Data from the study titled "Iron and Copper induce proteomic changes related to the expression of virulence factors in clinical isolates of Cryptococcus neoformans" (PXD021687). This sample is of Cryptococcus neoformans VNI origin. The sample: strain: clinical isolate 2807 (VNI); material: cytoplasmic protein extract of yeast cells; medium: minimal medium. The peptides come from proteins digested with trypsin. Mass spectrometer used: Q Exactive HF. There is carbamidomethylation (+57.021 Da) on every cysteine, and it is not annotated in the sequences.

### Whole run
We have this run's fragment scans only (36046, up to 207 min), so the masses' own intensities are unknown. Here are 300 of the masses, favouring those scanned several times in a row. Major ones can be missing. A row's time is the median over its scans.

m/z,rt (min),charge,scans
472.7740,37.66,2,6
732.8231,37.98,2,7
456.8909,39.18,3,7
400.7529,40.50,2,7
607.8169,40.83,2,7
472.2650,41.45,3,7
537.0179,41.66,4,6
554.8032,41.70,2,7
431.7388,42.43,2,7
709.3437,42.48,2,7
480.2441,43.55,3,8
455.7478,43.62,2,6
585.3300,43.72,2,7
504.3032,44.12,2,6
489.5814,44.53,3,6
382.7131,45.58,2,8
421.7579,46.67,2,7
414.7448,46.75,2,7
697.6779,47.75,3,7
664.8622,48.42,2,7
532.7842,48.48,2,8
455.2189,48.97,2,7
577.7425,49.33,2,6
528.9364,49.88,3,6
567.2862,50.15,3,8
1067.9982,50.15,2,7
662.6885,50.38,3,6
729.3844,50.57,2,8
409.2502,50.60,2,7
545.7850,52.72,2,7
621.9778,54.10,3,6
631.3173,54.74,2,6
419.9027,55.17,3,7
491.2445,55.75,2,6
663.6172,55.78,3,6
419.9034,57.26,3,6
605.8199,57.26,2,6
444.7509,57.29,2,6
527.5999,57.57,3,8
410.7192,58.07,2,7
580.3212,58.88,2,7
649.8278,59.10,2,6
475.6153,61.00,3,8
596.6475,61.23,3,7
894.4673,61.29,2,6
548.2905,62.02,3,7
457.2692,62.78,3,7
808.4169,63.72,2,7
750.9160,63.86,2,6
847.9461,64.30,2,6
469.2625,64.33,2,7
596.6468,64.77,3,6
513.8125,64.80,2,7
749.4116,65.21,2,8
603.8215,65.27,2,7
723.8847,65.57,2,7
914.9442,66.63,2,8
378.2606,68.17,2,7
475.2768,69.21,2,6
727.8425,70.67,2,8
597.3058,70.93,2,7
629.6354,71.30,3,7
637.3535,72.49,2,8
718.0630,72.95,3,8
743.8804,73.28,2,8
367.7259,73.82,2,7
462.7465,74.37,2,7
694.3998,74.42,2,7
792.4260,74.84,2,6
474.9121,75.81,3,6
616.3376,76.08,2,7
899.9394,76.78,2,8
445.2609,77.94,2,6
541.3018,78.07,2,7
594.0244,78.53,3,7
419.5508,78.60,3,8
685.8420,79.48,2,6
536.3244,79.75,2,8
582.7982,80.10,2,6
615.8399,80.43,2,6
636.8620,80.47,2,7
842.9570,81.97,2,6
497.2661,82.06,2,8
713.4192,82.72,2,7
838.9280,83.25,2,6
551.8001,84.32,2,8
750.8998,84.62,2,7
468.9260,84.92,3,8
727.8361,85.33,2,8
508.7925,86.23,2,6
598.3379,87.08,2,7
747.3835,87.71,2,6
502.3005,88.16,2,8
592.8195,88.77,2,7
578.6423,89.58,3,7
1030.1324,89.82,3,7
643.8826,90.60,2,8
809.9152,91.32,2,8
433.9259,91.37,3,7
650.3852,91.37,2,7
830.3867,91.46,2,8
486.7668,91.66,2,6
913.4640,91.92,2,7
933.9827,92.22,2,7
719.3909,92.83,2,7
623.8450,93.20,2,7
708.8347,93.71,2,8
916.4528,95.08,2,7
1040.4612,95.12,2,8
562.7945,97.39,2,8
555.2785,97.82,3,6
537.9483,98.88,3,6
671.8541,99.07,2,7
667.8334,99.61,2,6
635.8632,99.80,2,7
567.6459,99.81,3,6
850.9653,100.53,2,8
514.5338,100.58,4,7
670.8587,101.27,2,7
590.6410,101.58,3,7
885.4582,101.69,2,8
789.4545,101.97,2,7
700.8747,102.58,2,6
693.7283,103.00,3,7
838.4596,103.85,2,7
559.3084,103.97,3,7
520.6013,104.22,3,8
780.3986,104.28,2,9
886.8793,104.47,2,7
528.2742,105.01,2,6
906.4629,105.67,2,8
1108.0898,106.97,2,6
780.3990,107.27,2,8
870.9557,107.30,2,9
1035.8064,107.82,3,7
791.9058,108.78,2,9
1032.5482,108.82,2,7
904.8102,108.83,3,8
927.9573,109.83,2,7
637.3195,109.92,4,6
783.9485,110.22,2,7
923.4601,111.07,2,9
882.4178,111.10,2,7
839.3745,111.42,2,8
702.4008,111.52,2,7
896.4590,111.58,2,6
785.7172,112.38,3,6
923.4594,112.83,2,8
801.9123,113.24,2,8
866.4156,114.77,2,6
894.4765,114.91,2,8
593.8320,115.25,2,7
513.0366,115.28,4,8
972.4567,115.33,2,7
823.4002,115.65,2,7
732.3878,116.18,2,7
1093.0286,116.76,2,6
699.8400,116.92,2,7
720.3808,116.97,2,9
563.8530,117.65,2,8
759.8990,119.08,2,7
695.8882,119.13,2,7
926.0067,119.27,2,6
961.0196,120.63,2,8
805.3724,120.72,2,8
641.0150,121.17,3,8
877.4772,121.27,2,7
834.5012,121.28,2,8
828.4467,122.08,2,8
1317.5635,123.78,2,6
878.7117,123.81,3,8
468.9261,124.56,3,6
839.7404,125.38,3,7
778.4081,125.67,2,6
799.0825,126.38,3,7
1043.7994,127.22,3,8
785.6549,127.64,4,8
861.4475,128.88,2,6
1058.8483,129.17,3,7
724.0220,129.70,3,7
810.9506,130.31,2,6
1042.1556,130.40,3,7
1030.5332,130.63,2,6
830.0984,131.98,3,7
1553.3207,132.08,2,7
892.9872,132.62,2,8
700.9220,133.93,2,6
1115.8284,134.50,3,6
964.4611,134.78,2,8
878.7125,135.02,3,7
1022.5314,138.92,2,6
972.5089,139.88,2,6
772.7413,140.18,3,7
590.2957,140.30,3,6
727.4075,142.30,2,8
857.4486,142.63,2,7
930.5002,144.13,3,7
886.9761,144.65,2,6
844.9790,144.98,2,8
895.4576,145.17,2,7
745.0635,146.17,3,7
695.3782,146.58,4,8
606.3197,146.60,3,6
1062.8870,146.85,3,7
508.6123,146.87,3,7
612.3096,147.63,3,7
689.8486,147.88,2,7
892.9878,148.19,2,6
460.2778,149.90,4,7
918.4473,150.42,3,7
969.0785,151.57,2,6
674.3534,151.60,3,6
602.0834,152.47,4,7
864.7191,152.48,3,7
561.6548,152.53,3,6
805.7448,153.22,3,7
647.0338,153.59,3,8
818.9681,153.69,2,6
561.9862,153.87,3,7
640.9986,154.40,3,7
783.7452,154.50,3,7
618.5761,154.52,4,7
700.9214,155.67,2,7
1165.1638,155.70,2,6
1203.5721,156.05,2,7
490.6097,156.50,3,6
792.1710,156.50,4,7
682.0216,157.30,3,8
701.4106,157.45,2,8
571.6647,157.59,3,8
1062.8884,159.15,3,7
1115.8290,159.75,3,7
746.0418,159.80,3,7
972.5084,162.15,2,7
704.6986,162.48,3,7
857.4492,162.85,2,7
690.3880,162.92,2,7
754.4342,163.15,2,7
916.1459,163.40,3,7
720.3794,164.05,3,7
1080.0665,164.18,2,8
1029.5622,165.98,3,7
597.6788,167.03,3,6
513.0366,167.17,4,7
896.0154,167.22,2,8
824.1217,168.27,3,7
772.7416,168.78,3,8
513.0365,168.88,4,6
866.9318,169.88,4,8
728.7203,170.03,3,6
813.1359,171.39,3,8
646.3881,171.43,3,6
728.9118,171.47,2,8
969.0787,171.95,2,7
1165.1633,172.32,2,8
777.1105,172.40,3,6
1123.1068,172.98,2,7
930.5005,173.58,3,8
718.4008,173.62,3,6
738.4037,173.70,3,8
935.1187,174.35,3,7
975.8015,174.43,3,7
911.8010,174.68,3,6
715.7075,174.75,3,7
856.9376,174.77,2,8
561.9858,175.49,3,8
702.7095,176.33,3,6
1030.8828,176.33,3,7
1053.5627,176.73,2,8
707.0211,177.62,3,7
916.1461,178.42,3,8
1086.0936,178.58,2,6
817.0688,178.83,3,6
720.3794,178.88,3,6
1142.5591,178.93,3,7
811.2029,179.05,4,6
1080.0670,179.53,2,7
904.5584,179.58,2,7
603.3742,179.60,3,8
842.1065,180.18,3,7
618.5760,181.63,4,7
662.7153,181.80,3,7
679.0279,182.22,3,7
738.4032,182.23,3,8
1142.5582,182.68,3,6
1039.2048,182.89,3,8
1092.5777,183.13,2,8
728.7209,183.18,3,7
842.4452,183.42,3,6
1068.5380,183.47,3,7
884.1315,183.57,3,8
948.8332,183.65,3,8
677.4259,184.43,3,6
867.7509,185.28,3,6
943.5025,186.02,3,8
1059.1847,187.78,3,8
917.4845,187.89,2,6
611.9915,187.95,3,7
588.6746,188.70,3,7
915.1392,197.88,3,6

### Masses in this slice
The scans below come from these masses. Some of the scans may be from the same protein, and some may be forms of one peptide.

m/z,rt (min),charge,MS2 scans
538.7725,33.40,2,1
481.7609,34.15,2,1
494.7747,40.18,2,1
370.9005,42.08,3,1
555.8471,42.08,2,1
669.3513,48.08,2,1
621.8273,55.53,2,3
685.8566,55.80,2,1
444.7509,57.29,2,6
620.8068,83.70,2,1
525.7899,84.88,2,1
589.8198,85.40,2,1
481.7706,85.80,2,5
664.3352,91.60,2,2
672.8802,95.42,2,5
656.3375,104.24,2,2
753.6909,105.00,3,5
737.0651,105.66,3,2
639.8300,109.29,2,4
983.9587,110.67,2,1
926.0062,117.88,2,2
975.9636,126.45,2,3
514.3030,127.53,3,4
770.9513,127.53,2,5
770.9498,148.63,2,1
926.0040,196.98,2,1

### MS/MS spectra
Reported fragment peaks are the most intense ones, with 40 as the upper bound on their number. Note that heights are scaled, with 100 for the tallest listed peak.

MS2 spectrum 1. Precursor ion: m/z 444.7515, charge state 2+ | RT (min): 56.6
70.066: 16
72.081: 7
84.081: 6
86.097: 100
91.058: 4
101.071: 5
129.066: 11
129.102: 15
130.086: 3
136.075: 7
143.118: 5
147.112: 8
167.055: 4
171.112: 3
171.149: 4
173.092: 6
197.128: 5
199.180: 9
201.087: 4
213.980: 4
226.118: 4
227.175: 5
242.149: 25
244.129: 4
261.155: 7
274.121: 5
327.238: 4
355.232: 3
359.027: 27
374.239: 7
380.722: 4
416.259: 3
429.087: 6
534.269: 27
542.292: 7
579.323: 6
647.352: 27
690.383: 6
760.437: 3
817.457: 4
First choice: AGLLCLNK
Posterior probability: 99%
Protein: ATP-citrate synthase (CNAG_04640, J9W0K1)
Fragment annotation: 84.081 [immonium K-NH3], 86.097 [immonium L/I], 101.071 [a2], 129.066 [b2], 129.102 [y1-H2O], 130.086 [y1-NH3], 143.118 [int. GL-CO], 147.112 [y1], 171.112 [int. GL], 199.180 [int. LL-CO], 227.175 [int. LL], 242.149 [b3], 244.129 [y2-NH3], 261.155 [y2], 274.121 [int. LC], 327.238 [a4], 355.232 [b4], 374.239 [y3], 380.722 [y6++], 534.269 [y4], 647.352 [y5], 760.437 [y6], 817.457 [y7]

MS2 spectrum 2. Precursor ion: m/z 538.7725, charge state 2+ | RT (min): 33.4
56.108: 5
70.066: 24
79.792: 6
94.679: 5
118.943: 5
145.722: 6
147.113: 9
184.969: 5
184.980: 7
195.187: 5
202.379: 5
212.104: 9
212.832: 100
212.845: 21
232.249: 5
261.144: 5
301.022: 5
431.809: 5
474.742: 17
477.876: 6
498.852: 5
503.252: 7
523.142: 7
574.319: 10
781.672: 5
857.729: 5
First choice: AGPNYQEGLK
Posterior probability: 85%
Runners-up: something unlisted [15%]
Protein: ATP-citrate synthase (CNAG_04640, J9W0K1)
Fragment annotation: 70.066 [immonium P], 147.113 [y1], 474.742 [y8++], 503.252 [y9++], 574.319 [y5]

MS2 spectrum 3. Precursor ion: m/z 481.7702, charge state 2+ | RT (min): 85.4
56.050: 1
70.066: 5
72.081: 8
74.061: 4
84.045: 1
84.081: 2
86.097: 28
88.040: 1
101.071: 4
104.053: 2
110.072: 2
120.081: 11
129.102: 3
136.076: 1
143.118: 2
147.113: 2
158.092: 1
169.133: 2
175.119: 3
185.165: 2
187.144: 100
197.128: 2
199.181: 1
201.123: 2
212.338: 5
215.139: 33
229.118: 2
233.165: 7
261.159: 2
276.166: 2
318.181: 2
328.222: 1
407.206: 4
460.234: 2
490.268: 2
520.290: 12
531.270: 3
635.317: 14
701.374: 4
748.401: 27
First choice: TIIDLMTR
Posterior probability: 99%
Protein: ATP-citrate synthase (CNAG_04640, J9W0K1)
Fragment annotation: 74.061 [a1], 86.097 [immonium L/I], 88.040 [immonium D], 104.053 [immonium M], 158.092 [y1-NH3], 175.119 [y1], 187.144 [a2], 197.128 [b2-H2O], 201.123 [int. ID-CO], 215.139 [b2], 229.118 [int. ID], 276.166 [y2], 328.222 [b3], 407.206 [y3], 520.290 [y4], 635.317 [y5], 748.401 [y6]

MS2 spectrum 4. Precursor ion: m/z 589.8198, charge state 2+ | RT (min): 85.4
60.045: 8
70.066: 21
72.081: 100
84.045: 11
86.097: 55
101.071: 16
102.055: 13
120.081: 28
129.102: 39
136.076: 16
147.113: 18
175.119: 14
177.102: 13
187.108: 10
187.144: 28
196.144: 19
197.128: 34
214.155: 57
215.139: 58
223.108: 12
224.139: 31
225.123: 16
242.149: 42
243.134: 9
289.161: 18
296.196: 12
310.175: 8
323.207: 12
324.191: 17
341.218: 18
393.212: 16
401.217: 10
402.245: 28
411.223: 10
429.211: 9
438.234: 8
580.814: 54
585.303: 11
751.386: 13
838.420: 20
First choice: QLVSYWLNR
Posterior probability: 99%
Protein: ATP-citrate synthase (CNAG_04640, J9W0K1)
Fragment annotation: 60.045 [immonium S], 72.081 [immonium V], 84.045 [immonium Q-NH3], 86.097 [immonium L/I], 101.071 [a1], 136.076 [immonium Y], 175.119 [y1], 187.108 [int. VS], 214.155 [a2], 224.139 [b2-H2O], 225.123 [b2-NH3], 242.149 [b2], 289.161 [y2], 323.207 [b3-H2O], 324.191 [b3-NH3], 341.218 [b3], 402.245 [y3], 411.223 [b4-NH3], 580.814 [p-H2O++], 751.386 [y5], 838.420 [y6]

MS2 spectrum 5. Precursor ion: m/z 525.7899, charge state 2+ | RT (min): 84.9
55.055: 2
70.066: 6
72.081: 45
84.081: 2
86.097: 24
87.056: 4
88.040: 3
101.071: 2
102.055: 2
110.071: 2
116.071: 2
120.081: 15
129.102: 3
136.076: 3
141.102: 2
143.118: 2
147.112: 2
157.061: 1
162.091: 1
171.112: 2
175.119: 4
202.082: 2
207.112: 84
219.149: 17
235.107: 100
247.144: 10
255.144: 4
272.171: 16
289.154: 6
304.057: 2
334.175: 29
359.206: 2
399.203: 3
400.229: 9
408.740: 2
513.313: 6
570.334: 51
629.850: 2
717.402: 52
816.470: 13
First choice: SFVFGLQPR
Posterior probability: 99%
Protein: ATP-citrate synthase (CNAG_04640, J9W0K1)
Fragment annotation: 70.066 [immonium P], 72.081 [immonium V], 86.097 [immonium L/I], 101.071 [immonium Q], 120.081 [immonium F], 143.118 [int. GL-CO], 171.112 [int. GL], 175.119 [y1], 207.112 [a2], 219.149 [int. FV-CO], 235.107 [b2], 247.144 [int. FV], 255.144 [y2-NH3], 272.171 [y2], 334.175 [b3], 359.206 [y6++], 400.229 [y3], 408.740 [y7++], 513.313 [y4], 570.334 [y5], 717.402 [y6], 816.470 [y7]

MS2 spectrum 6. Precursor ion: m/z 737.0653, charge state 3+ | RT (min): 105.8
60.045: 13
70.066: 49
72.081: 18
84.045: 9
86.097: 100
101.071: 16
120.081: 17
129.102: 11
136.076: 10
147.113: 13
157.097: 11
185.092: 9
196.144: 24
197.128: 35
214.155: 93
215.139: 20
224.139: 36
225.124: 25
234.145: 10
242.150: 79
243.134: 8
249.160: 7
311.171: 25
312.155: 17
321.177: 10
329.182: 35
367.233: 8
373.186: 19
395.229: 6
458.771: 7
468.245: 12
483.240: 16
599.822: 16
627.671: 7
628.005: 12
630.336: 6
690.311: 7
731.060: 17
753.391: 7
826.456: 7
First choice: QLSPPIRPGQGLPDWVFSSK
Posterior probability: 90%
Protein: ATP-citrate synthase (CNAG_04640, J9W0K1)
Fragment annotation: 60.045 [immonium S], 70.066 [immonium P], 72.081 [immonium V], 84.045 [immonium Q-NH3], 86.097 [immonium L/I], 101.071 [a1], 120.081 [immonium F], 129.102 [y1-H2O], 147.113 [y1], 157.097 [int. SP-CO], 185.092 [int. SP], 214.155 [a2], 224.139 [b2-H2O], 225.124 [b2-NH3], 234.145 [y2], 242.150 [b2], 311.171 [b3-H2O], 312.155 [b3-NH3], 321.177 [y3], 329.182 [b3], 395.229 [int. LSPP], 468.245 [y4], 483.240 [y8++], 627.671 [y17+++], 628.005 [y17+++ isotope], 731.060 [p-H2O+++], 753.391 [y6]

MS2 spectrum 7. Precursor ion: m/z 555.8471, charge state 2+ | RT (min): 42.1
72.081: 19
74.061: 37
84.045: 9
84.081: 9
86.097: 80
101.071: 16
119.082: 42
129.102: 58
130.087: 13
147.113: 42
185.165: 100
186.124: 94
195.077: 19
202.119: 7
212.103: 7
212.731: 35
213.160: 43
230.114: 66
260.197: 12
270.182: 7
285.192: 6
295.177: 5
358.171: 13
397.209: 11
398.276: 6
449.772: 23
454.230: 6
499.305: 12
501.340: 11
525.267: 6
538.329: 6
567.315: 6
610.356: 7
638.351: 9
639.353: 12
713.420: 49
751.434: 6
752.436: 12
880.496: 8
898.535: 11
First choice: LVGKPDQLIK
Posterior probability: 99%
Protein: ATP-citrate synthase (CNAG_04640, J9W0K1)
Fragment annotation: 72.081 [immonium V], 84.045 [immonium Q-NH3], 84.081 [immonium K-NH3], 86.097 [immonium L/I], 101.071 [immonium Q], 129.102 [y1-H2O], 130.087 [y1-NH3], 147.113 [y1], 185.165 [a2], 186.124 [int. GK], 213.160 [b2], 260.197 [y2], 270.182 [b3], 285.192 [int. VGK], 398.276 [b4], 449.772 [y8++], 454.230 [int. PDQL], 499.305 [y9++], 501.340 [y4], 567.315 [int. PDQLI], 610.356 [b6], 713.420 [y6], 898.535 [y8]
Further peaks fit a co-eluting peptide: TQQILQSYK, 2+, precursor 554.80. Ions: 230.114 [b2], 358.171 [b3], 397.209 [y3], 525.267 [y4], 638.351 [y5], 751.434 [y6]

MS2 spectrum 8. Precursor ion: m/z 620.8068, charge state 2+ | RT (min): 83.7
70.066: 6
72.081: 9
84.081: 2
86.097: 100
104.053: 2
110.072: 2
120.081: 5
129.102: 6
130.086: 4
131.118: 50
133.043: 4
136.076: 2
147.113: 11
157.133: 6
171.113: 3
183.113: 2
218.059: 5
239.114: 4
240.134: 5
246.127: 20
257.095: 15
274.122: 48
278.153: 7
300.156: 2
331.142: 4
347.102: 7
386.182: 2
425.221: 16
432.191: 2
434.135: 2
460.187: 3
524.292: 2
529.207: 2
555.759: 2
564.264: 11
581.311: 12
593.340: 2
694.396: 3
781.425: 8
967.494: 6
First choice: LCGESLGVFMK
Posterior probability: 99%
Protein: ATP-citrate synthase (CNAG_04640, J9W0K1)
Fragment annotation: 72.081 [immonium V], 84.081 [immonium K-NH3], 86.097 [immonium L/I], 104.053 [immonium M], 120.081 [immonium F], 129.102 [y1-H2O], 130.086 [y1-NH3], 133.043 [immonium C(cam)], 147.113 [y1], 171.113 [int. LG], 218.059 [int. CG], 246.127 [a2], 274.122 [b2], 278.153 [y2], 331.142 [b3], 347.102 [int. CGE], 425.221 [y3], 432.191 [a4], 434.135 [int. CGES], 460.187 [b4], 524.292 [y4], 529.207 [b5-H2O], 564.264 [y10++], 581.311 [y5], 694.396 [y6], 781.425 [y7], 967.494 [y9]

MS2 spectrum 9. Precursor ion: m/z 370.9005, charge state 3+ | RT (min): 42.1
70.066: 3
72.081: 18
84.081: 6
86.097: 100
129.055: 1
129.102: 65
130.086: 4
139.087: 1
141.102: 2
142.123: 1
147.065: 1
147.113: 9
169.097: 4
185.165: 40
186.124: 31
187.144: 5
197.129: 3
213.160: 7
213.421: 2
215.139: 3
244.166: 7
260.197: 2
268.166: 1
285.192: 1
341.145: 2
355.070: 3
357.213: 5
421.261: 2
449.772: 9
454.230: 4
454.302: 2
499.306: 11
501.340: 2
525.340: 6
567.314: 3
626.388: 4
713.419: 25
Same neutral mass as scan 7, in a different charge state and at about the same time. The peaks in common include that scan's b2, y1, y2, y4, y6, y8++ and y9++.
First choice: LVGKPDQLIK
Posterior probability: 99%
Protein: ATP-citrate synthase (CNAG_04640, J9W0K1)
Fragment annotation: 70.066 [immonium P], 72.081 [immonium V], 84.081 [immonium K-NH3], 86.097 [immonium L/I], 129.102 [y1-H2O], 130.086 [y1-NH3], 147.113 [y1], 185.165 [a2], 186.124 [int. GK], 187.144 [y3++], 213.160 [b2], 260.197 [y2], 285.192 [int. VGK], 341.145 [int. PDQ], 357.213 [y6++], 421.261 [y7++], 449.772 [y8++], 454.230 [int. PDQL], 499.306 [y9++], 501.340 [y4], 567.314 [int. PDQLI], 713.419 [y6]

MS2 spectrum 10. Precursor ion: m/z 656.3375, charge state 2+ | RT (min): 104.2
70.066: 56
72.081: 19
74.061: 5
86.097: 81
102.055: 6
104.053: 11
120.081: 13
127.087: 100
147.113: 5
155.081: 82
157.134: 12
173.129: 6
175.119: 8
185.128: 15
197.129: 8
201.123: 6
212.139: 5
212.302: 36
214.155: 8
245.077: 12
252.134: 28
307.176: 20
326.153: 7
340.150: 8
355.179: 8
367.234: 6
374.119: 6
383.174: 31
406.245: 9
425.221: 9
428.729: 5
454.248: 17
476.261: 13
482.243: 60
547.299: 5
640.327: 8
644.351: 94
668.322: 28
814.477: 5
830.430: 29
First choice: GPPMVWPAPFGR
Posterior probability: 98%
Protein: ATP-citrate synthase (CNAG_04640, J9W0K1)
Fragment annotation: 70.066 [immonium P], 72.081 [immonium V], 104.053 [immonium M], 120.081 [immonium F], 127.087 [a2], 155.081 [b2], 175.119 [y1], 252.134 [b3], 326.153 [int. PPM], 355.179 [a4], 383.174 [b4], 425.221 [int. PPMV], 454.248 [a5], 476.261 [y4], 482.243 [b5], 547.299 [y5], 640.327 [a6], 644.351 [y6], 668.322 [b6], 830.430 [y7]

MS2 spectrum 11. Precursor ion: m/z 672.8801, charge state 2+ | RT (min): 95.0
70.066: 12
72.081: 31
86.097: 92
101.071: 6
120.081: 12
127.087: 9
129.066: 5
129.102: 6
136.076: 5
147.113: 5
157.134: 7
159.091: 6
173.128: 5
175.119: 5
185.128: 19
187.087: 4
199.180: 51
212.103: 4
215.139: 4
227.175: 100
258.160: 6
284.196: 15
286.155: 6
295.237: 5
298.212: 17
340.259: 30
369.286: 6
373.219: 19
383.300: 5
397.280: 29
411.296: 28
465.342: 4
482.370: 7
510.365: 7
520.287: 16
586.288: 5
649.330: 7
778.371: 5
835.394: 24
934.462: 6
First choice: LLIAVGEEFPTR
Posterior probability: 99%
Protein: ATP-citrate synthase (CNAG_04640, J9W0K1)
Fragment annotation: 70.066 [immonium P], 72.081 [immonium V], 86.097 [immonium L/I], 120.081 [immonium F], 157.134 [int. IA-CO], 175.119 [y1], 185.128 [int. IA], 199.180 [a2], 227.175 [b2], 284.196 [int. IAV], 298.212 [int. LIA], 340.259 [b3], 373.219 [y3], 383.300 [a4], 397.280 [int. LIAV], 411.296 [b4], 482.370 [a5], 510.365 [b5], 520.287 [y4], 649.330 [y5], 778.371 [y6], 835.394 [y7], 934.462 [y8]

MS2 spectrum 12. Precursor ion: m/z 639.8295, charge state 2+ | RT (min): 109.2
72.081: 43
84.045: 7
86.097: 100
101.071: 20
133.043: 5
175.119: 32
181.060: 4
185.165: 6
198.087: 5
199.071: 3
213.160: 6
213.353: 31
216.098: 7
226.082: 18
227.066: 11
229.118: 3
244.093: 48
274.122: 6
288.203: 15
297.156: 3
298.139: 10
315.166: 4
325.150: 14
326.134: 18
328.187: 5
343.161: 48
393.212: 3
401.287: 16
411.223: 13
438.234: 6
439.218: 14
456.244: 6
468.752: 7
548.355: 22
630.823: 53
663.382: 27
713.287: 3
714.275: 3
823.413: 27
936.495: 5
First choice: QDVLCDFLIR
Posterior probability: 99%
Protein: ATP-citrate synthase (CNAG_04640, J9W0K1)
Fragment annotation: 72.081 [immonium V], 84.045 [immonium Q-NH3], 86.097 [immonium L/I], 101.071 [a1], 133.043 [immonium C(cam)], 175.119 [y1], 185.165 [int. VL-CO], 213.160 [int. VL], 216.098 [a2], 226.082 [b2-H2O], 227.066 [b2-NH3], 244.093 [b2], 274.122 [int. LC], 288.203 [y2], 315.166 [a3], 325.150 [b3-H2O], 326.134 [b3-NH3], 328.187 [int. DVL], 343.161 [b3], 401.287 [y3], 438.234 [b4-H2O], 439.218 [b4-NH3], 456.244 [b4], 468.752 [y7++], 548.355 [y4], 630.823 [p-H2O++], 663.382 [y5], 713.287 [b6-H2O], 714.275 [b6-NH3], 823.413 [y6], 936.495 [y7]

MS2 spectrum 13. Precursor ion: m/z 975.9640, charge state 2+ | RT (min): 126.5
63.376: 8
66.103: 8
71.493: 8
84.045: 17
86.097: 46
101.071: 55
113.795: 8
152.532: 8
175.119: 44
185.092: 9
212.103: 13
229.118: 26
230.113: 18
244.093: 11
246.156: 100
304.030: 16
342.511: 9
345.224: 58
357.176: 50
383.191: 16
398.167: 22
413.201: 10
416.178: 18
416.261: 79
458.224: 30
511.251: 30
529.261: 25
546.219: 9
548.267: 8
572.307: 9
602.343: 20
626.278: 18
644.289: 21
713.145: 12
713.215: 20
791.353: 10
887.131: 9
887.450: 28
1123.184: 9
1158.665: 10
First choice: LDQTADFLCGPMWAVAR
Posterior probability: 99%
Protein: ATP-citrate synthase (CNAG_04640, J9W0K1)
Fragment annotation: 84.045 [immonium Q-NH3], 86.097 [immonium L/I], 101.071 [immonium Q], 175.119 [y1], 212.103 [int. QT-H2O], 229.118 [b2], 230.113 [int. QT], 244.093 [int. DQ], 246.156 [y2], 345.224 [y3], 357.176 [b3], 416.178 [int. DQTA], 416.261 [y4], 458.224 [b4], 511.251 [b5-H2O], 529.261 [b5], 602.343 [y5], 626.278 [b6-H2O], 644.289 [b6], 791.353 [b7], 887.450 [y8]

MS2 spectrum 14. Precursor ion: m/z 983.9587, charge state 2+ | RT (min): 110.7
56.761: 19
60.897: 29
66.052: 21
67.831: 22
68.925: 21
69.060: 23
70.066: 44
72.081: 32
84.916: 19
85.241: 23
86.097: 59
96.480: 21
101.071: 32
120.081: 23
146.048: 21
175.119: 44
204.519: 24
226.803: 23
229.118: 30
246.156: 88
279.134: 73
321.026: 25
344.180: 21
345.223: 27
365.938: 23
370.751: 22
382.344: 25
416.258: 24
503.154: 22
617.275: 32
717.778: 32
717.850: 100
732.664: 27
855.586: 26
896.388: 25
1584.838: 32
Compared with scan 13, this peptide measures about 15.99 Da heavier. Shared peaks include that scan's b2, y1, y2, y3 and y4.
First choice: LDQTADFLCGPM[Oxidation]WAVAR
Posterior probability: 90%
Protein: ATP-citrate synthase (CNAG_04640, J9W0K1)
Fragment annotation: 70.066 [immonium P], 72.081 [immonium V], 86.097 [immonium L/I], 101.071 [immonium Q], 120.081 [immonium F], 175.119 [y1], 229.118 [b2], 246.156 [y2], 345.223 [y3], 416.258 [y4]

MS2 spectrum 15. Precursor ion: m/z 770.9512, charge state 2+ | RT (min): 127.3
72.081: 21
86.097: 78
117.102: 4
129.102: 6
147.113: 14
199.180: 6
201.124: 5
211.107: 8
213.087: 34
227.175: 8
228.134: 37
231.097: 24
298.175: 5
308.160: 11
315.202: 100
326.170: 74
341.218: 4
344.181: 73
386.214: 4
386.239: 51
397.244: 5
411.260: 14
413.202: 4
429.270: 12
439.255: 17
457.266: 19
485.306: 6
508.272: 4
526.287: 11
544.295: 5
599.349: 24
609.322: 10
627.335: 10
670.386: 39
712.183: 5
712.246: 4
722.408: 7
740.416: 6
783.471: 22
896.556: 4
First choice: ETIISTLLANVAPAK
Posterior probability: 99%
Protein: ATP-citrate synthase (CNAG_04640, J9W0K1)
Fragment annotation: 72.081 [immonium V], 86.097 [immonium L/I], 129.102 [y1-H2O], 147.113 [y1], 199.180 [int. II-CO], 201.124 [y2-NH3], 213.087 [b2-H2O], 227.175 [int. II], 231.097 [b2], 298.175 [y3-NH3], 315.202 [y3], 326.170 [b3-H2O], 344.181 [b3], 386.239 [y4], 429.270 [a4], 439.255 [b4-H2O], 457.266 [b4], 485.306 [y5], 526.287 [b5-H2O], 544.295 [b5], 599.349 [y6], 627.335 [b6-H2O], 670.386 [y7], 740.416 [b7-H2O], 783.471 [y8], 896.556 [y9]

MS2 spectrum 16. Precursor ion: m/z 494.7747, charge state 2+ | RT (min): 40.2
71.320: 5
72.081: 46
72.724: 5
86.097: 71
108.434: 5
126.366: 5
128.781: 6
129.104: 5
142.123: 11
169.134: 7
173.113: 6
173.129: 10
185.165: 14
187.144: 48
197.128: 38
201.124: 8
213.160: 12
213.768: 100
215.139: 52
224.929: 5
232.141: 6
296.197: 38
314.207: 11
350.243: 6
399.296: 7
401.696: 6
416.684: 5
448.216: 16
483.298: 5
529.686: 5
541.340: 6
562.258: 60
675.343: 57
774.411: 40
First choice: LTVLNSEGR
Posterior probability: 99%
Protein: ATP-citrate synthase (CNAG_04640, J9W0K1)
Fragment annotation: 72.081 [immonium V], 86.097 [immonium L/I], 173.129 [int. TV-CO], 185.165 [int. VL-CO], 187.144 [a2], 197.128 [b2-H2O], 201.124 [int. TV], 213.160 [int. VL], 215.139 [b2], 232.141 [y2], 296.197 [b3-H2O], 314.207 [b3], 448.216 [y4], 541.340 [b5], 562.258 [y5], 675.343 [y6], 774.411 [y7]

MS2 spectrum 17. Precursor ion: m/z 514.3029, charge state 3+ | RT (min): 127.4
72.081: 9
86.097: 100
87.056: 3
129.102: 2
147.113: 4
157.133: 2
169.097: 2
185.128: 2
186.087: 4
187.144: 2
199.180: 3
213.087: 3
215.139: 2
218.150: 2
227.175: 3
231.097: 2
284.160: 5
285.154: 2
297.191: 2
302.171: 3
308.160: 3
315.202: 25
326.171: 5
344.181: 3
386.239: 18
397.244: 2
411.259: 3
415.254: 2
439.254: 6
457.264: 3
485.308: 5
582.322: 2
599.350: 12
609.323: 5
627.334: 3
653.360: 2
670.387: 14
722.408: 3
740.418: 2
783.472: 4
Same neutral mass as scan 15, at another charge and at about the same time. Recurring here: scan 15's b4, y1, y3, y4, y5, y6, y7 and y8.
First choice: ETIISTLLANVAPAK
Posterior probability: 99%
Protein: ATP-citrate synthase (CNAG_04640, J9W0K1)
Fragment annotation: 72.081 [immonium V], 86.097 [immonium L/I], 87.056 [immonium N], 129.102 [y1-H2O], 147.113 [y1], 157.133 [int. LA-CO], 169.097 [int. AP], 185.128 [int. LA], 186.087 [int. AN], 187.144 [int. TI-CO], 199.180 [int. II-CO], 213.087 [b2-H2O], 215.139 [int. TI], 218.150 [y2], 227.175 [int. II], 231.097 [b2], 284.160 [int. IST-H2O], 285.154 [int. ANV], 297.191 [y3-H2O], 302.171 [int. IST], 315.202 [y3], 326.171 [b3-H2O], 344.181 [b3], 386.239 [y4], 415.254 [int. TIIS], 439.254 [b4-H2O], 457.264 [b4], 485.308 [y5], 582.322 [y6-NH3], 599.350 [y6], 627.334 [b6-H2O], 653.360 [y7-NH3], 670.387 [y7], 740.418 [b7-H2O], 783.472 [y8]

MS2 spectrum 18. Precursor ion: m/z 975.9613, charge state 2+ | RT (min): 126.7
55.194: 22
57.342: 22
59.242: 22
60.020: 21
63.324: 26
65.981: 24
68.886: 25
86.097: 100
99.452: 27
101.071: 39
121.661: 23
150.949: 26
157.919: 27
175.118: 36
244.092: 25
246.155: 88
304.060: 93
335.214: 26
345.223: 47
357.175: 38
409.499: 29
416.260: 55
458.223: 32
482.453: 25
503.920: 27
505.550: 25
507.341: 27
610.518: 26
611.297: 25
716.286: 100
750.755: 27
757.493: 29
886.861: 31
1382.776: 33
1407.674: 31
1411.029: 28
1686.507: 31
Same precursor as scan 13 and at about the same time. The peaks in common include that scan's b3, b4, y1, y2, y3 and y4.
First choice: LDQTADFLCGPMWAVAR
Posterior probability: 90%
Protein: ATP-citrate synthase (CNAG_04640, J9W0K1)
Fragment annotation: 86.097 [immonium L/I], 101.071 [immonium Q], 175.118 [y1], 246.155 [y2], 345.223 [y3], 357.175 [b3], 416.260 [y4], 458.223 [b4]

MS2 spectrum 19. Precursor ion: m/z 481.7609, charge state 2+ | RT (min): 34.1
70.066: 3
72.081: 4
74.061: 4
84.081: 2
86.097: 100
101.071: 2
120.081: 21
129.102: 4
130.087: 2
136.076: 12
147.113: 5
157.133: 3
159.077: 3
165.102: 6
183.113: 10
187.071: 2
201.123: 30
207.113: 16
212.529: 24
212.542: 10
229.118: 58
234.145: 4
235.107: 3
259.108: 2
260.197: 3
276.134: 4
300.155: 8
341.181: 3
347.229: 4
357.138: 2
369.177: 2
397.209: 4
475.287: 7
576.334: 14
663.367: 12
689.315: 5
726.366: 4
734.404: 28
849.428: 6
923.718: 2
First choice: LDASTGASLK
Posterior probability: 99%
Protein: ATP-citrate synthase (CNAG_04640, J9W0K1)
Fragment annotation: 74.061 [immonium T], 84.081 [immonium K-NH3], 86.097 [immonium L/I], 129.102 [y1-H2O], 130.087 [y1-NH3], 147.113 [y1], 159.077 [int. AS], 187.071 [int. DA], 201.123 [a2], 229.118 [b2], 260.197 [y2], 300.155 [b3], 347.229 [y3], 369.177 [b4-H2O], 475.287 [y5], 576.334 [y6], 663.367 [y7], 734.404 [y8], 849.428 [y9]

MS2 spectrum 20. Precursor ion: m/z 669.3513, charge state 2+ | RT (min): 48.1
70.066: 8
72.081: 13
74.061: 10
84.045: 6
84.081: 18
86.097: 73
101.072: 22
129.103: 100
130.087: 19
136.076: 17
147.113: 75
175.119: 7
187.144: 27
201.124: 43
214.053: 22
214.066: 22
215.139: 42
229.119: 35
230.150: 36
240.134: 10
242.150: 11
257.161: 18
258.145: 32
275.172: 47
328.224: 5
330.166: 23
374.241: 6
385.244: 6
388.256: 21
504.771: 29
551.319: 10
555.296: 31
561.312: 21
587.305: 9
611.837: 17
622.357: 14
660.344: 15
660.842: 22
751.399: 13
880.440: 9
First choice: DLTKEEAYIQK
Posterior probability: 99%
Protein: ATP-citrate synthase (CNAG_04640, J9W0K1)
Fragment annotation: 74.061 [immonium T], 84.045 [immonium E-H2O], 84.081 [immonium K-NH3], 86.097 [immonium L/I], 101.072 [immonium Q], 129.103 [y1-H2O], 130.087 [y1-NH3], 136.076 [immonium Y], 147.113 [y1], 187.144 [int. LT-CO], 201.124 [a2], 215.139 [int. LT], 229.119 [b2], 230.150 [int. TK], 242.150 [int. IQ], 257.161 [y2-H2O], 258.145 [y2-NH3], 275.172 [y2], 330.166 [b3], 388.256 [y3], 504.771 [y8++], 551.319 [y4], 555.296 [y9++], 587.305 [b5], 611.837 [y10++], 622.357 [y5], 660.344 [p-H2O++], 660.842 [p-NH3++], 751.399 [y6], 880.440 [y7]

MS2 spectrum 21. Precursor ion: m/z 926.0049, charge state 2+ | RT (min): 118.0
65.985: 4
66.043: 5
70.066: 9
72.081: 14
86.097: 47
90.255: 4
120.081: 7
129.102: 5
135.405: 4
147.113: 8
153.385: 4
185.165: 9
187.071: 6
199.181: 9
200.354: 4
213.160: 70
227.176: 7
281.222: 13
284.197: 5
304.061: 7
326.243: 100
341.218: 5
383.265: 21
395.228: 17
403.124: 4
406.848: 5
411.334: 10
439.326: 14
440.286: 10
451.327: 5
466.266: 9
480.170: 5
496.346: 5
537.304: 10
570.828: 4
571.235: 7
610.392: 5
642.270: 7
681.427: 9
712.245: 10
First choice: VLIIGGGAANFSDVAATFK
Posterior probability: 99%
Protein: ATP-citrate synthase (CNAG_04640, J9W0K1)
Fragment annotation: 72.081 [immonium V], 86.097 [immonium L/I], 120.081 [immonium F], 129.102 [y1-H2O], 147.113 [y1], 185.165 [a2], 199.181 [int. LI-CO], 213.160 [b2], 227.176 [int. LI], 284.197 [int. IIG], 326.243 [b3], 341.218 [int. IIGG], 395.228 [y3], 411.334 [a4], 439.326 [b4], 466.266 [y4], 496.346 [b5], 537.304 [y5], 610.392 [b7], 681.427 [b8]

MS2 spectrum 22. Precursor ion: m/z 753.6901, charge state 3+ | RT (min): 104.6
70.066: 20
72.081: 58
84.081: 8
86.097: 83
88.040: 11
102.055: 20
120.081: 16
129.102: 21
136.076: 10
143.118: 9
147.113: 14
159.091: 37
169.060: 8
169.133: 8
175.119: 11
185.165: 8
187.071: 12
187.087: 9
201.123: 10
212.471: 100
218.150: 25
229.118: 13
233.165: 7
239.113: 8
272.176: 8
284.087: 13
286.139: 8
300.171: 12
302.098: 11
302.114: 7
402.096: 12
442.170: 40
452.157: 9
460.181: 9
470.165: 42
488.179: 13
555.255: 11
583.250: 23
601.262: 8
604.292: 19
First choice: EGDWILFTHEGGVDVGDVDAK
Posterior probability: 90%
Protein: ATP-citrate synthase (CNAG_04640, J9W0K1)
Fragment annotation: 72.081 [immonium V], 84.081 [immonium K-NH3], 86.097 [immonium L/I], 88.040 [immonium D], 102.055 [a1], 120.081 [immonium F], 129.102 [y1-H2O], 147.113 [y1], 159.091 [immonium W], 169.060 [b2-H2O], 187.071 [b2], 201.123 [y2-NH3], 218.150 [y2], 239.113 [int. TH], 272.176 [int. WI-CO], 284.087 [b3-H2O], 286.139 [int. VDA], 300.171 [int. WI], 302.098 [b3], 302.114 [int. DW], 460.181 [a4], 470.165 [b4-H2O], 488.179 [b4], 583.250 [b5-H2O], 601.262 [b5], 604.292 [y6]

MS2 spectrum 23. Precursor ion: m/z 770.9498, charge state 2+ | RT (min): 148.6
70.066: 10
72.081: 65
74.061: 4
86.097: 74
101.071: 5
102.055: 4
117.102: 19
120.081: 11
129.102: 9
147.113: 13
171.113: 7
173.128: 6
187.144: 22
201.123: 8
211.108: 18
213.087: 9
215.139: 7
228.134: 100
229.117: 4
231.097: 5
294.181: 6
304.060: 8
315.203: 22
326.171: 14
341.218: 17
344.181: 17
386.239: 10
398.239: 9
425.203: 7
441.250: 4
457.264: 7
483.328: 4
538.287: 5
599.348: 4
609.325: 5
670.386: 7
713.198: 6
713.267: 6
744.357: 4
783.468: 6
Same neutral mass as scan 17, in a different charge state, but 21 min later. The peaks in common include that scan's b3, b4, y1, y3, y4, y6, y7 and y8.
First choice: ETIISTLLANVAPAK
Posterior probability: 99%
Protein: ATP-citrate synthase (CNAG_04640, J9W0K1)
Fragment annotation: 70.066 [immonium P], 72.081 [immonium V], 74.061 [immonium T], 86.097 [immonium L/I], 102.055 [a1], 129.102 [y1-H2O], 147.113 [y1], 171.113 [int. VA], 187.144 [int. TI-CO], 201.123 [y2-NH3], 213.087 [b2-H2O], 215.139 [int. TI], 231.097 [b2], 315.203 [y3], 326.171 [b3-H2O], 344.181 [b3], 386.239 [y4], 457.264 [b4], 599.348 [y6], 670.386 [y7], 783.468 [y8]
Further peaks fit a co-eluting peptide: VQIGLDVASSEFFK, 2+, precursor 770.41. Ions: 228.134 [b2], 294.181 [y2], 341.218 [b3], 398.239 [b4], 441.250 [y3], 744.357 [y6]

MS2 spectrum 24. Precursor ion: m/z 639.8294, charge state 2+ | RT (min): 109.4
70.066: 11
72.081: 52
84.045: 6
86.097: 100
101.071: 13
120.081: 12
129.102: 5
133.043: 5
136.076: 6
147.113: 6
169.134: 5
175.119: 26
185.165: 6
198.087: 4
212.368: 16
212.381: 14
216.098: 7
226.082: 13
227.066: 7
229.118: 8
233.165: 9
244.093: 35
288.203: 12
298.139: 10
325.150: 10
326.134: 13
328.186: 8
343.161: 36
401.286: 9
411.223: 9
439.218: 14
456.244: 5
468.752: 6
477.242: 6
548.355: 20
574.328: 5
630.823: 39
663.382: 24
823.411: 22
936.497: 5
The same precursor as scan 12 and at about the same time. Recurring here: scan 12's y1, y2, y3, y4, y5, y6, y7 and y7++.
First choice: QDVLCDFLIR
Posterior probability: 99%
Protein: ATP-citrate synthase (CNAG_04640, J9W0K1)
Fragment annotation: 72.081 [immonium V], 84.045 [immonium Q-NH3], 86.097 [immonium L/I], 101.071 [a1], 120.081 [immonium F], 133.043 [immonium C(cam)], 175.119 [y1], 216.098 [a2], 226.082 [b2-H2O], 227.066 [b2-NH3], 244.093 [b2], 288.203 [y2], 325.150 [b3-H2O], 326.134 [b3-NH3], 328.186 [int. DVL], 343.161 [b3], 401.286 [y3], 439.218 [b4-NH3], 456.244 [b4], 468.752 [y7++], 548.355 [y4], 630.823 [p-H2O++], 663.382 [y5], 823.411 [y6], 936.497 [y7]

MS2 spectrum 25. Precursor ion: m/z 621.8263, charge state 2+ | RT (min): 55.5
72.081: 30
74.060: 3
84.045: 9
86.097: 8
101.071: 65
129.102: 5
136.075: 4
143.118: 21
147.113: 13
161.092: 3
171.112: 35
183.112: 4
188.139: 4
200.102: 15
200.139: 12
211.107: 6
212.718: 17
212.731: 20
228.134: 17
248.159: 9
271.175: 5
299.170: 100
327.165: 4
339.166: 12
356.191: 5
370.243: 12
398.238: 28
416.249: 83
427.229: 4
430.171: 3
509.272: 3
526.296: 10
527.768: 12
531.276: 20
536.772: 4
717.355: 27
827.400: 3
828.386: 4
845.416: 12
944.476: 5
First choice: VAQVQWDPATK
Posterior probability: 99%
Protein: ATP-citrate synthase (CNAG_04640, J9W0K1)
Fragment annotation: 72.081 [immonium V], 74.060 [immonium T], 84.045 [immonium Q-NH3], 101.071 [immonium Q], 129.102 [y1-H2O], 143.118 [a2], 147.113 [y1], 171.112 [b2], 200.102 [int. AQ], 200.139 [int. QV-CO], 228.134 [int. QV], 248.159 [y2], 271.175 [a3], 299.170 [b3], 356.191 [int. QVQ], 370.243 [a4], 398.238 [b4], 416.249 [y4], 427.229 [int. AQVQ], 430.171 [int. QWD], 509.272 [b5-NH3], 526.296 [b5], 527.768 [y9-H2O++], 531.276 [y5], 536.772 [y9++], 717.355 [y6], 827.400 [b7], 828.386 [y7-NH3], 845.416 [y7], 944.476 [y8]

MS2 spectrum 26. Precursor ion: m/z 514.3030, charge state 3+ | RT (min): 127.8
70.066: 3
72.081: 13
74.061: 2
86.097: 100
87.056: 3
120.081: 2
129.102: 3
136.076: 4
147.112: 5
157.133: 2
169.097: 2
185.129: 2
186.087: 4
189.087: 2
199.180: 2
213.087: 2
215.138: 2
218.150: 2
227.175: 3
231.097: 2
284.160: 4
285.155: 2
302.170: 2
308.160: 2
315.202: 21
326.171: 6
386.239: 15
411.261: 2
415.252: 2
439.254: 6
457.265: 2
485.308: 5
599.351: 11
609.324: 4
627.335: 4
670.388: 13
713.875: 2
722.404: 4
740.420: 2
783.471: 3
Same precursor as scan 17 and at about the same time. The peaks in common include that scan's y1, y2, y3, y4, y5, y6, y7 and y8.
First choice: ETIISTLLANVAPAK
Posterior probability: 99%
Protein: ATP-citrate synthase (CNAG_04640, J9W0K1)
Fragment annotation: 70.066 [immonium P], 72.081 [immonium V], 74.061 [y1++], 86.097 [immonium L/I], 87.056 [immonium N], 129.102 [y1-H2O], 147.112 [y1], 157.133 [int. LA-CO], 169.097 [int. AP], 185.129 [int. LA], 186.087 [int. AN], 189.087 [int. ST], 199.180 [int. II-CO], 213.087 [b2-H2O], 215.138 [int. TI], 218.150 [y2], 227.175 [int. II], 231.097 [b2], 284.160 [int. IST-H2O], 285.155 [int. ANV], 302.170 [int. IST], 315.202 [y3], 326.171 [b3-H2O], 386.239 [y4], 415.252 [int. TIIS], 439.254 [b4-H2O], 457.265 [b4], 485.308 [y5], 599.351 [y6], 627.335 [b6-H2O], 670.388 [y7], 740.420 [b7-H2O], 783.471 [y8]

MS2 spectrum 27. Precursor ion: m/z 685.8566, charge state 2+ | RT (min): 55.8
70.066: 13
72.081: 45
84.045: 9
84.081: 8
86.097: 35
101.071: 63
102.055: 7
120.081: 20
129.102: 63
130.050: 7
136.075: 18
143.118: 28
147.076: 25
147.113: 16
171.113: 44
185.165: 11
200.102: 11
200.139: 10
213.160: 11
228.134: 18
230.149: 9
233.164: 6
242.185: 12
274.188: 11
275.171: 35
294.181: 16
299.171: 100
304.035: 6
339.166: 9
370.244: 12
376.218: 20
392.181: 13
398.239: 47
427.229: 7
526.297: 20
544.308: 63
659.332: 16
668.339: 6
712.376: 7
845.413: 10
Relative to scan 25, this peptide measures about 128.06 Da heavier. Shared peaks include scan 25's b2, b3, b4 and b5. Shifted by that mass: scan 25's y1 to 275.171 (y2 here), y2 to 376.218 (y3 here), y4 to 544.308 (y5 here), y5 to 659.332 (y6 here), y6 to 845.413 (y7 here).
First choice: VAQVQWDPATKQ
Posterior probability: 99%
Protein: ATP-citrate synthase (CNAG_04640, J9W0K1)
Fragment annotation: 70.066 [immonium P], 72.081 [immonium V], 84.045 [immonium Q-NH3], 84.081 [immonium K-NH3], 101.071 [immonium Q], 130.050 [y1-NH3], 143.118 [a2], 147.076 [y1], 171.113 [b2], 200.102 [int. AQ], 200.139 [int. QV-CO], 228.134 [int. QV], 230.149 [int. TK], 275.171 [y2], 299.171 [b3], 370.244 [a4], 376.218 [y3], 398.239 [b4], 427.229 [int. AQVQ], 526.297 [b5], 544.308 [y5], 659.332 [y6], 712.376 [b6], 845.413 [y7]

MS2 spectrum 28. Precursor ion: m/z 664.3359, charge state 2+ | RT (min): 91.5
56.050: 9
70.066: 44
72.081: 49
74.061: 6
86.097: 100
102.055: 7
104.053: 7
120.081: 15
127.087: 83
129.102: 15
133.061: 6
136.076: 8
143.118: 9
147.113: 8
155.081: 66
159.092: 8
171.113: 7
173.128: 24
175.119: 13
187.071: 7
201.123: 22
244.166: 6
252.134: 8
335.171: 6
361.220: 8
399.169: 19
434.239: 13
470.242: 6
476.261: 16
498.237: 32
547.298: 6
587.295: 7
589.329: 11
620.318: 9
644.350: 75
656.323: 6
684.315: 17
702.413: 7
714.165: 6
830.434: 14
Relative to scan 10, the neutral mass is about 16.00 Da heavier. Recurring here: that scan's b2, b3, y1, y4, y5, y6 and y7. Shifted by that mass: that scan's b4 to 399.169, b5 to 498.237, b6 to 684.315.
First choice: GPPM[Oxidation]VWPAPFGR
Posterior probability: 99%
Protein: ATP-citrate synthase (CNAG_04640, J9W0K1)
Fragment annotation: 70.066 [immonium P], 72.081 [immonium V], 104.053 [immonium M], 120.081 [immonium F], 127.087 [a2], 155.081 [b2], 159.092 [immonium W], 175.119 [y1], 252.134 [b3], 335.171 [b4-CH4SO], 399.169 [b4], 434.239 [b5-CH4SO], 470.242 [a5], 476.261 [y4], 498.237 [b5], 547.298 [y5], 587.295 [y10++], 620.318 [b6-CH4SO], 644.350 [y6], 656.323 [a6], 684.315 [b6], 830.434 [y7]

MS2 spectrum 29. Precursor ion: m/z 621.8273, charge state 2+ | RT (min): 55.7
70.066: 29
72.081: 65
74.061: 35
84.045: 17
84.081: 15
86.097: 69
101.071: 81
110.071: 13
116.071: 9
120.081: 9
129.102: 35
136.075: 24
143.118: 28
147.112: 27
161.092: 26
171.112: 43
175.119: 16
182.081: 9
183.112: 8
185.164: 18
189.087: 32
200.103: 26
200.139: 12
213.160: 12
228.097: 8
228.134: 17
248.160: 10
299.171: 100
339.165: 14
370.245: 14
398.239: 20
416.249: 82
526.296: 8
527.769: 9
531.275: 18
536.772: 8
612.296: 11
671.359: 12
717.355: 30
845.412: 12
Same precursor as scan 25 and at about the same time. The peaks in common include scan 25's b5, y1, y2, y4, y5, y6, y7 and y9++.
First choice: VAQVQWDPATK
Posterior probability: 99%
Protein: ATP-citrate synthase (CNAG_04640, J9W0K1)
Fragment annotation: 70.066 [immonium P], 72.081 [immonium V], 74.061 [immonium T], 84.045 [immonium Q-NH3], 84.081 [immonium K-NH3], 101.071 [immonium Q], 129.102 [y1-H2O], 143.118 [a2], 147.112 [y1], 171.112 [b2], 200.103 [int. AQ], 200.139 [int. QV-CO], 228.134 [int. QV], 248.160 [y2], 299.171 [b3], 370.245 [a4], 398.239 [b4], 416.249 [y4], 526.296 [b5], 527.769 [y9-H2O++], 531.275 [y5], 536.772 [y9++], 717.355 [y6], 845.412 [y7]

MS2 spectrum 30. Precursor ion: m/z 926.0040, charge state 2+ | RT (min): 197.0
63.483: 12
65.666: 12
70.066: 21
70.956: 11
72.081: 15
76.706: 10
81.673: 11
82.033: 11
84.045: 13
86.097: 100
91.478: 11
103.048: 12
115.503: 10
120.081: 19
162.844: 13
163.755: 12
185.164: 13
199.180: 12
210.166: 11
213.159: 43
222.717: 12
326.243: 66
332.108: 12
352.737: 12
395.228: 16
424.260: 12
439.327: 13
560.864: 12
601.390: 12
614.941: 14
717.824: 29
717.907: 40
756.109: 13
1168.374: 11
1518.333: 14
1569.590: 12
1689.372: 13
Same precursor as scan 21, but 79 min later. Recurring here: that scan's b2, b3, b4 and y3.
First choice: VLIIGGGAANFSDVAATFK
Posterior probability: 60%
Runners-up: something unlisted [40%]
Protein: ATP-citrate synthase (CNAG_04640, J9W0K1), if the peptide is right
Fragment annotation: 72.081 [immonium V], 86.097 [immonium L/I], 120.081 [immonium F], 185.164 [a2], 213.159 [b2], 326.243 [b3], 395.228 [y3], 439.327 [b4]

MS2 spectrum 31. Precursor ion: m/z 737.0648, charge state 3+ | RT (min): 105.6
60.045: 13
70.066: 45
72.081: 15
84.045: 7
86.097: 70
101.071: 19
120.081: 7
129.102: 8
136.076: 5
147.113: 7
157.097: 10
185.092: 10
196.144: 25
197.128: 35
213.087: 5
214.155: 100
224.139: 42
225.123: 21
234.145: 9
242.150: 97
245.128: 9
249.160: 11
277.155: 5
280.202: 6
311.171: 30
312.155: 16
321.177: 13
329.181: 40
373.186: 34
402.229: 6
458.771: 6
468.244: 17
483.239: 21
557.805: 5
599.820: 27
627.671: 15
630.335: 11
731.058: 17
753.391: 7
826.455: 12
Same precursor as scan 6 and at about the same time. Recurring here: that scan's b3, y1, y2, y3, y4, y6, y8++ and y17+++.
First choice: QLSPPIRPGQGLPDWVFSSK
Posterior probability: 90%
Protein: ATP-citrate synthase (CNAG_04640, J9W0K1)
Fragment annotation: 60.045 [immonium S], 70.066 [immonium P], 72.081 [immonium V], 84.045 [immonium Q-NH3], 86.097 [immonium L/I], 101.071 [a1], 120.081 [immonium F], 129.102 [y1-H2O], 147.113 [y1], 157.097 [int. SP-CO], 185.092 [int. SP], 213.087 [int. PD], 214.155 [a2], 224.139 [b2-H2O], 225.123 [b2-NH3], 234.145 [y2], 242.150 [b2], 311.171 [b3-H2O], 312.155 [b3-NH3], 321.177 [y3], 329.181 [b3], 468.244 [y4], 483.239 [y8++], 557.805 [b11-NH3++], 627.671 [y17+++], 731.058 [p-H2O+++], 753.391 [y6]

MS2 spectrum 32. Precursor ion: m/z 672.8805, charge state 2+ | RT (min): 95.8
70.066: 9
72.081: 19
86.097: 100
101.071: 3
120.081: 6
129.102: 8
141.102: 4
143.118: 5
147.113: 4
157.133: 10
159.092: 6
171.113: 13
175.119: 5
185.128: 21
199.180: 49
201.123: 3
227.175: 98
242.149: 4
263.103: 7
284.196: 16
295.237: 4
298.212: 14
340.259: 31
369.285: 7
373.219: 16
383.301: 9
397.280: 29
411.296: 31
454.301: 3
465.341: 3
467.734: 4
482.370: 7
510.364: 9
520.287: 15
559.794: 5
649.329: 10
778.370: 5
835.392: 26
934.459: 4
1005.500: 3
Same precursor as scan 11. The peaks in common include scan 11's b5, y1, y3, y4, y5, y6, y7 and y8.
First choice: LLIAVGEEFPTR
Posterior probability: 99%
Protein: ATP-citrate synthase (CNAG_04640, J9W0K1)
Fragment annotation: 70.066 [immonium P], 72.081 [immonium V], 86.097 [immonium L/I], 120.081 [immonium F], 143.118 [int. AV-CO], 157.133 [int. IA-CO], 171.113 [int. AV], 175.119 [y1], 185.128 [int. IA], 199.180 [a2], 227.175 [b2], 284.196 [int. IAV], 298.212 [int. LIA], 340.259 [b3], 373.219 [y3], 383.301 [a4], 397.280 [int. LIAV], 411.296 [b4], 467.734 [y8++], 482.370 [a5], 510.364 [b5], 520.287 [y4], 559.794 [y10++], 649.329 [y5], 778.370 [y6], 835.392 [y7], 934.459 [y8], 1005.500 [y9]

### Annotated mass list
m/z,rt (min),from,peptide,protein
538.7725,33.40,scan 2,AGPNYQEGLK,ATP-citrate synthase (J9W0K1)
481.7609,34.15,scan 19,LDASTGASLK,ATP-citrate synthase (J9W0K1)
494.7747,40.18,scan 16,LTVLNSEGR,ATP-citrate synthase (J9W0K1)
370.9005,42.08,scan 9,LVGKPDQLIK,ATP-citrate synthase (J9W0K1)
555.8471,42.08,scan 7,LVGKPDQLIK,ATP-citrate synthase (J9W0K1)
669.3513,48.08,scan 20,DLTKEEAYIQK,ATP-citrate synthase (J9W0K1)
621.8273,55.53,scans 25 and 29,VAQVQWDPATK,ATP-citrate synthase (J9W0K1)
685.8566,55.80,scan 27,VAQVQWDPATKQ,ATP-citrate synthase (J9W0K1)
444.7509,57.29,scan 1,AGLLCLNK,ATP-citrate synthase (J9W0K1)
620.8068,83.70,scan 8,LCGESLGVFMK,ATP-citrate synthase (J9W0K1)
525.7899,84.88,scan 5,SFVFGLQPR,ATP-citrate synthase (J9W0K1)
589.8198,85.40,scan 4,QLVSYWLNR,ATP-citrate synthase (J9W0K1)
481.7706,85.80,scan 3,TIIDLMTR,ATP-citrate synthase (J9W0K1)
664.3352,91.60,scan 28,GPPM[Oxidation]VWPAPFGR,ATP-citrate synthase (J9W0K1)
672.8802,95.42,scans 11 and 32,LLIAVGEEFPTR,ATP-citrate synthase (J9W0K1)
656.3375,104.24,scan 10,GPPMVWPAPFGR,ATP-citrate synthase (J9W0K1)
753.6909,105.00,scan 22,EGDWILFTHEGGVDVGDVDAK,ATP-citrate synthase (J9W0K1)
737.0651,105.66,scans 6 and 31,QLSPPIRPGQGLPDWVFSSK,ATP-citrate synthase (J9W0K1)
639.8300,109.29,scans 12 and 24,QDVLCDFLIR,ATP-citrate synthase (J9W0K1)
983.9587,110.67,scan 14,LDQTADFLCGPM[Oxidation]WAVAR,ATP-citrate synthase (J9W0K1)
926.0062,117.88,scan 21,VLIIGGGAANFSDVAATFK,ATP-citrate synthase (J9W0K1)
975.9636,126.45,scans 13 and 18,LDQTADFLCGPMWAVAR,ATP-citrate synthase (J9W0K1)
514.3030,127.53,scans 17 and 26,ETIISTLLANVAPAK,ATP-citrate synthase (J9W0K1)
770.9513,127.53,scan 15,ETIISTLLANVAPAK,ATP-citrate synthase (J9W0K1)
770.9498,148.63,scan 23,ETIISTLLANVAPAK,ATP-citrate synthase (J9W0K1)
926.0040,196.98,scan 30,VLIIGGGAANFSDVAATFK (uncertain),"ATP-citrate synthase (J9W0K1), if the peptide is right"

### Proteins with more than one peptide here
- Scans 1, 2, 3, 4, 5, 6, 7, 8, 9, 10, 11, 12, 13, 14, 15, 16, 17, 18, 19, 20, 21, 22, 23, 24, 25, 26, 27, 28, 29, 31 and 32: 20 peptides of ATP-citrate synthase (CNAG_04640, J9W0K1). These scans cover residues 13-21, 39-79, 84-91, 143-163, 167-203, 243-259, 276-317, 365-372, 381-399, 424-433, 437-447 and 541-549 of its 1149 residues. Scan 30 may belong here too.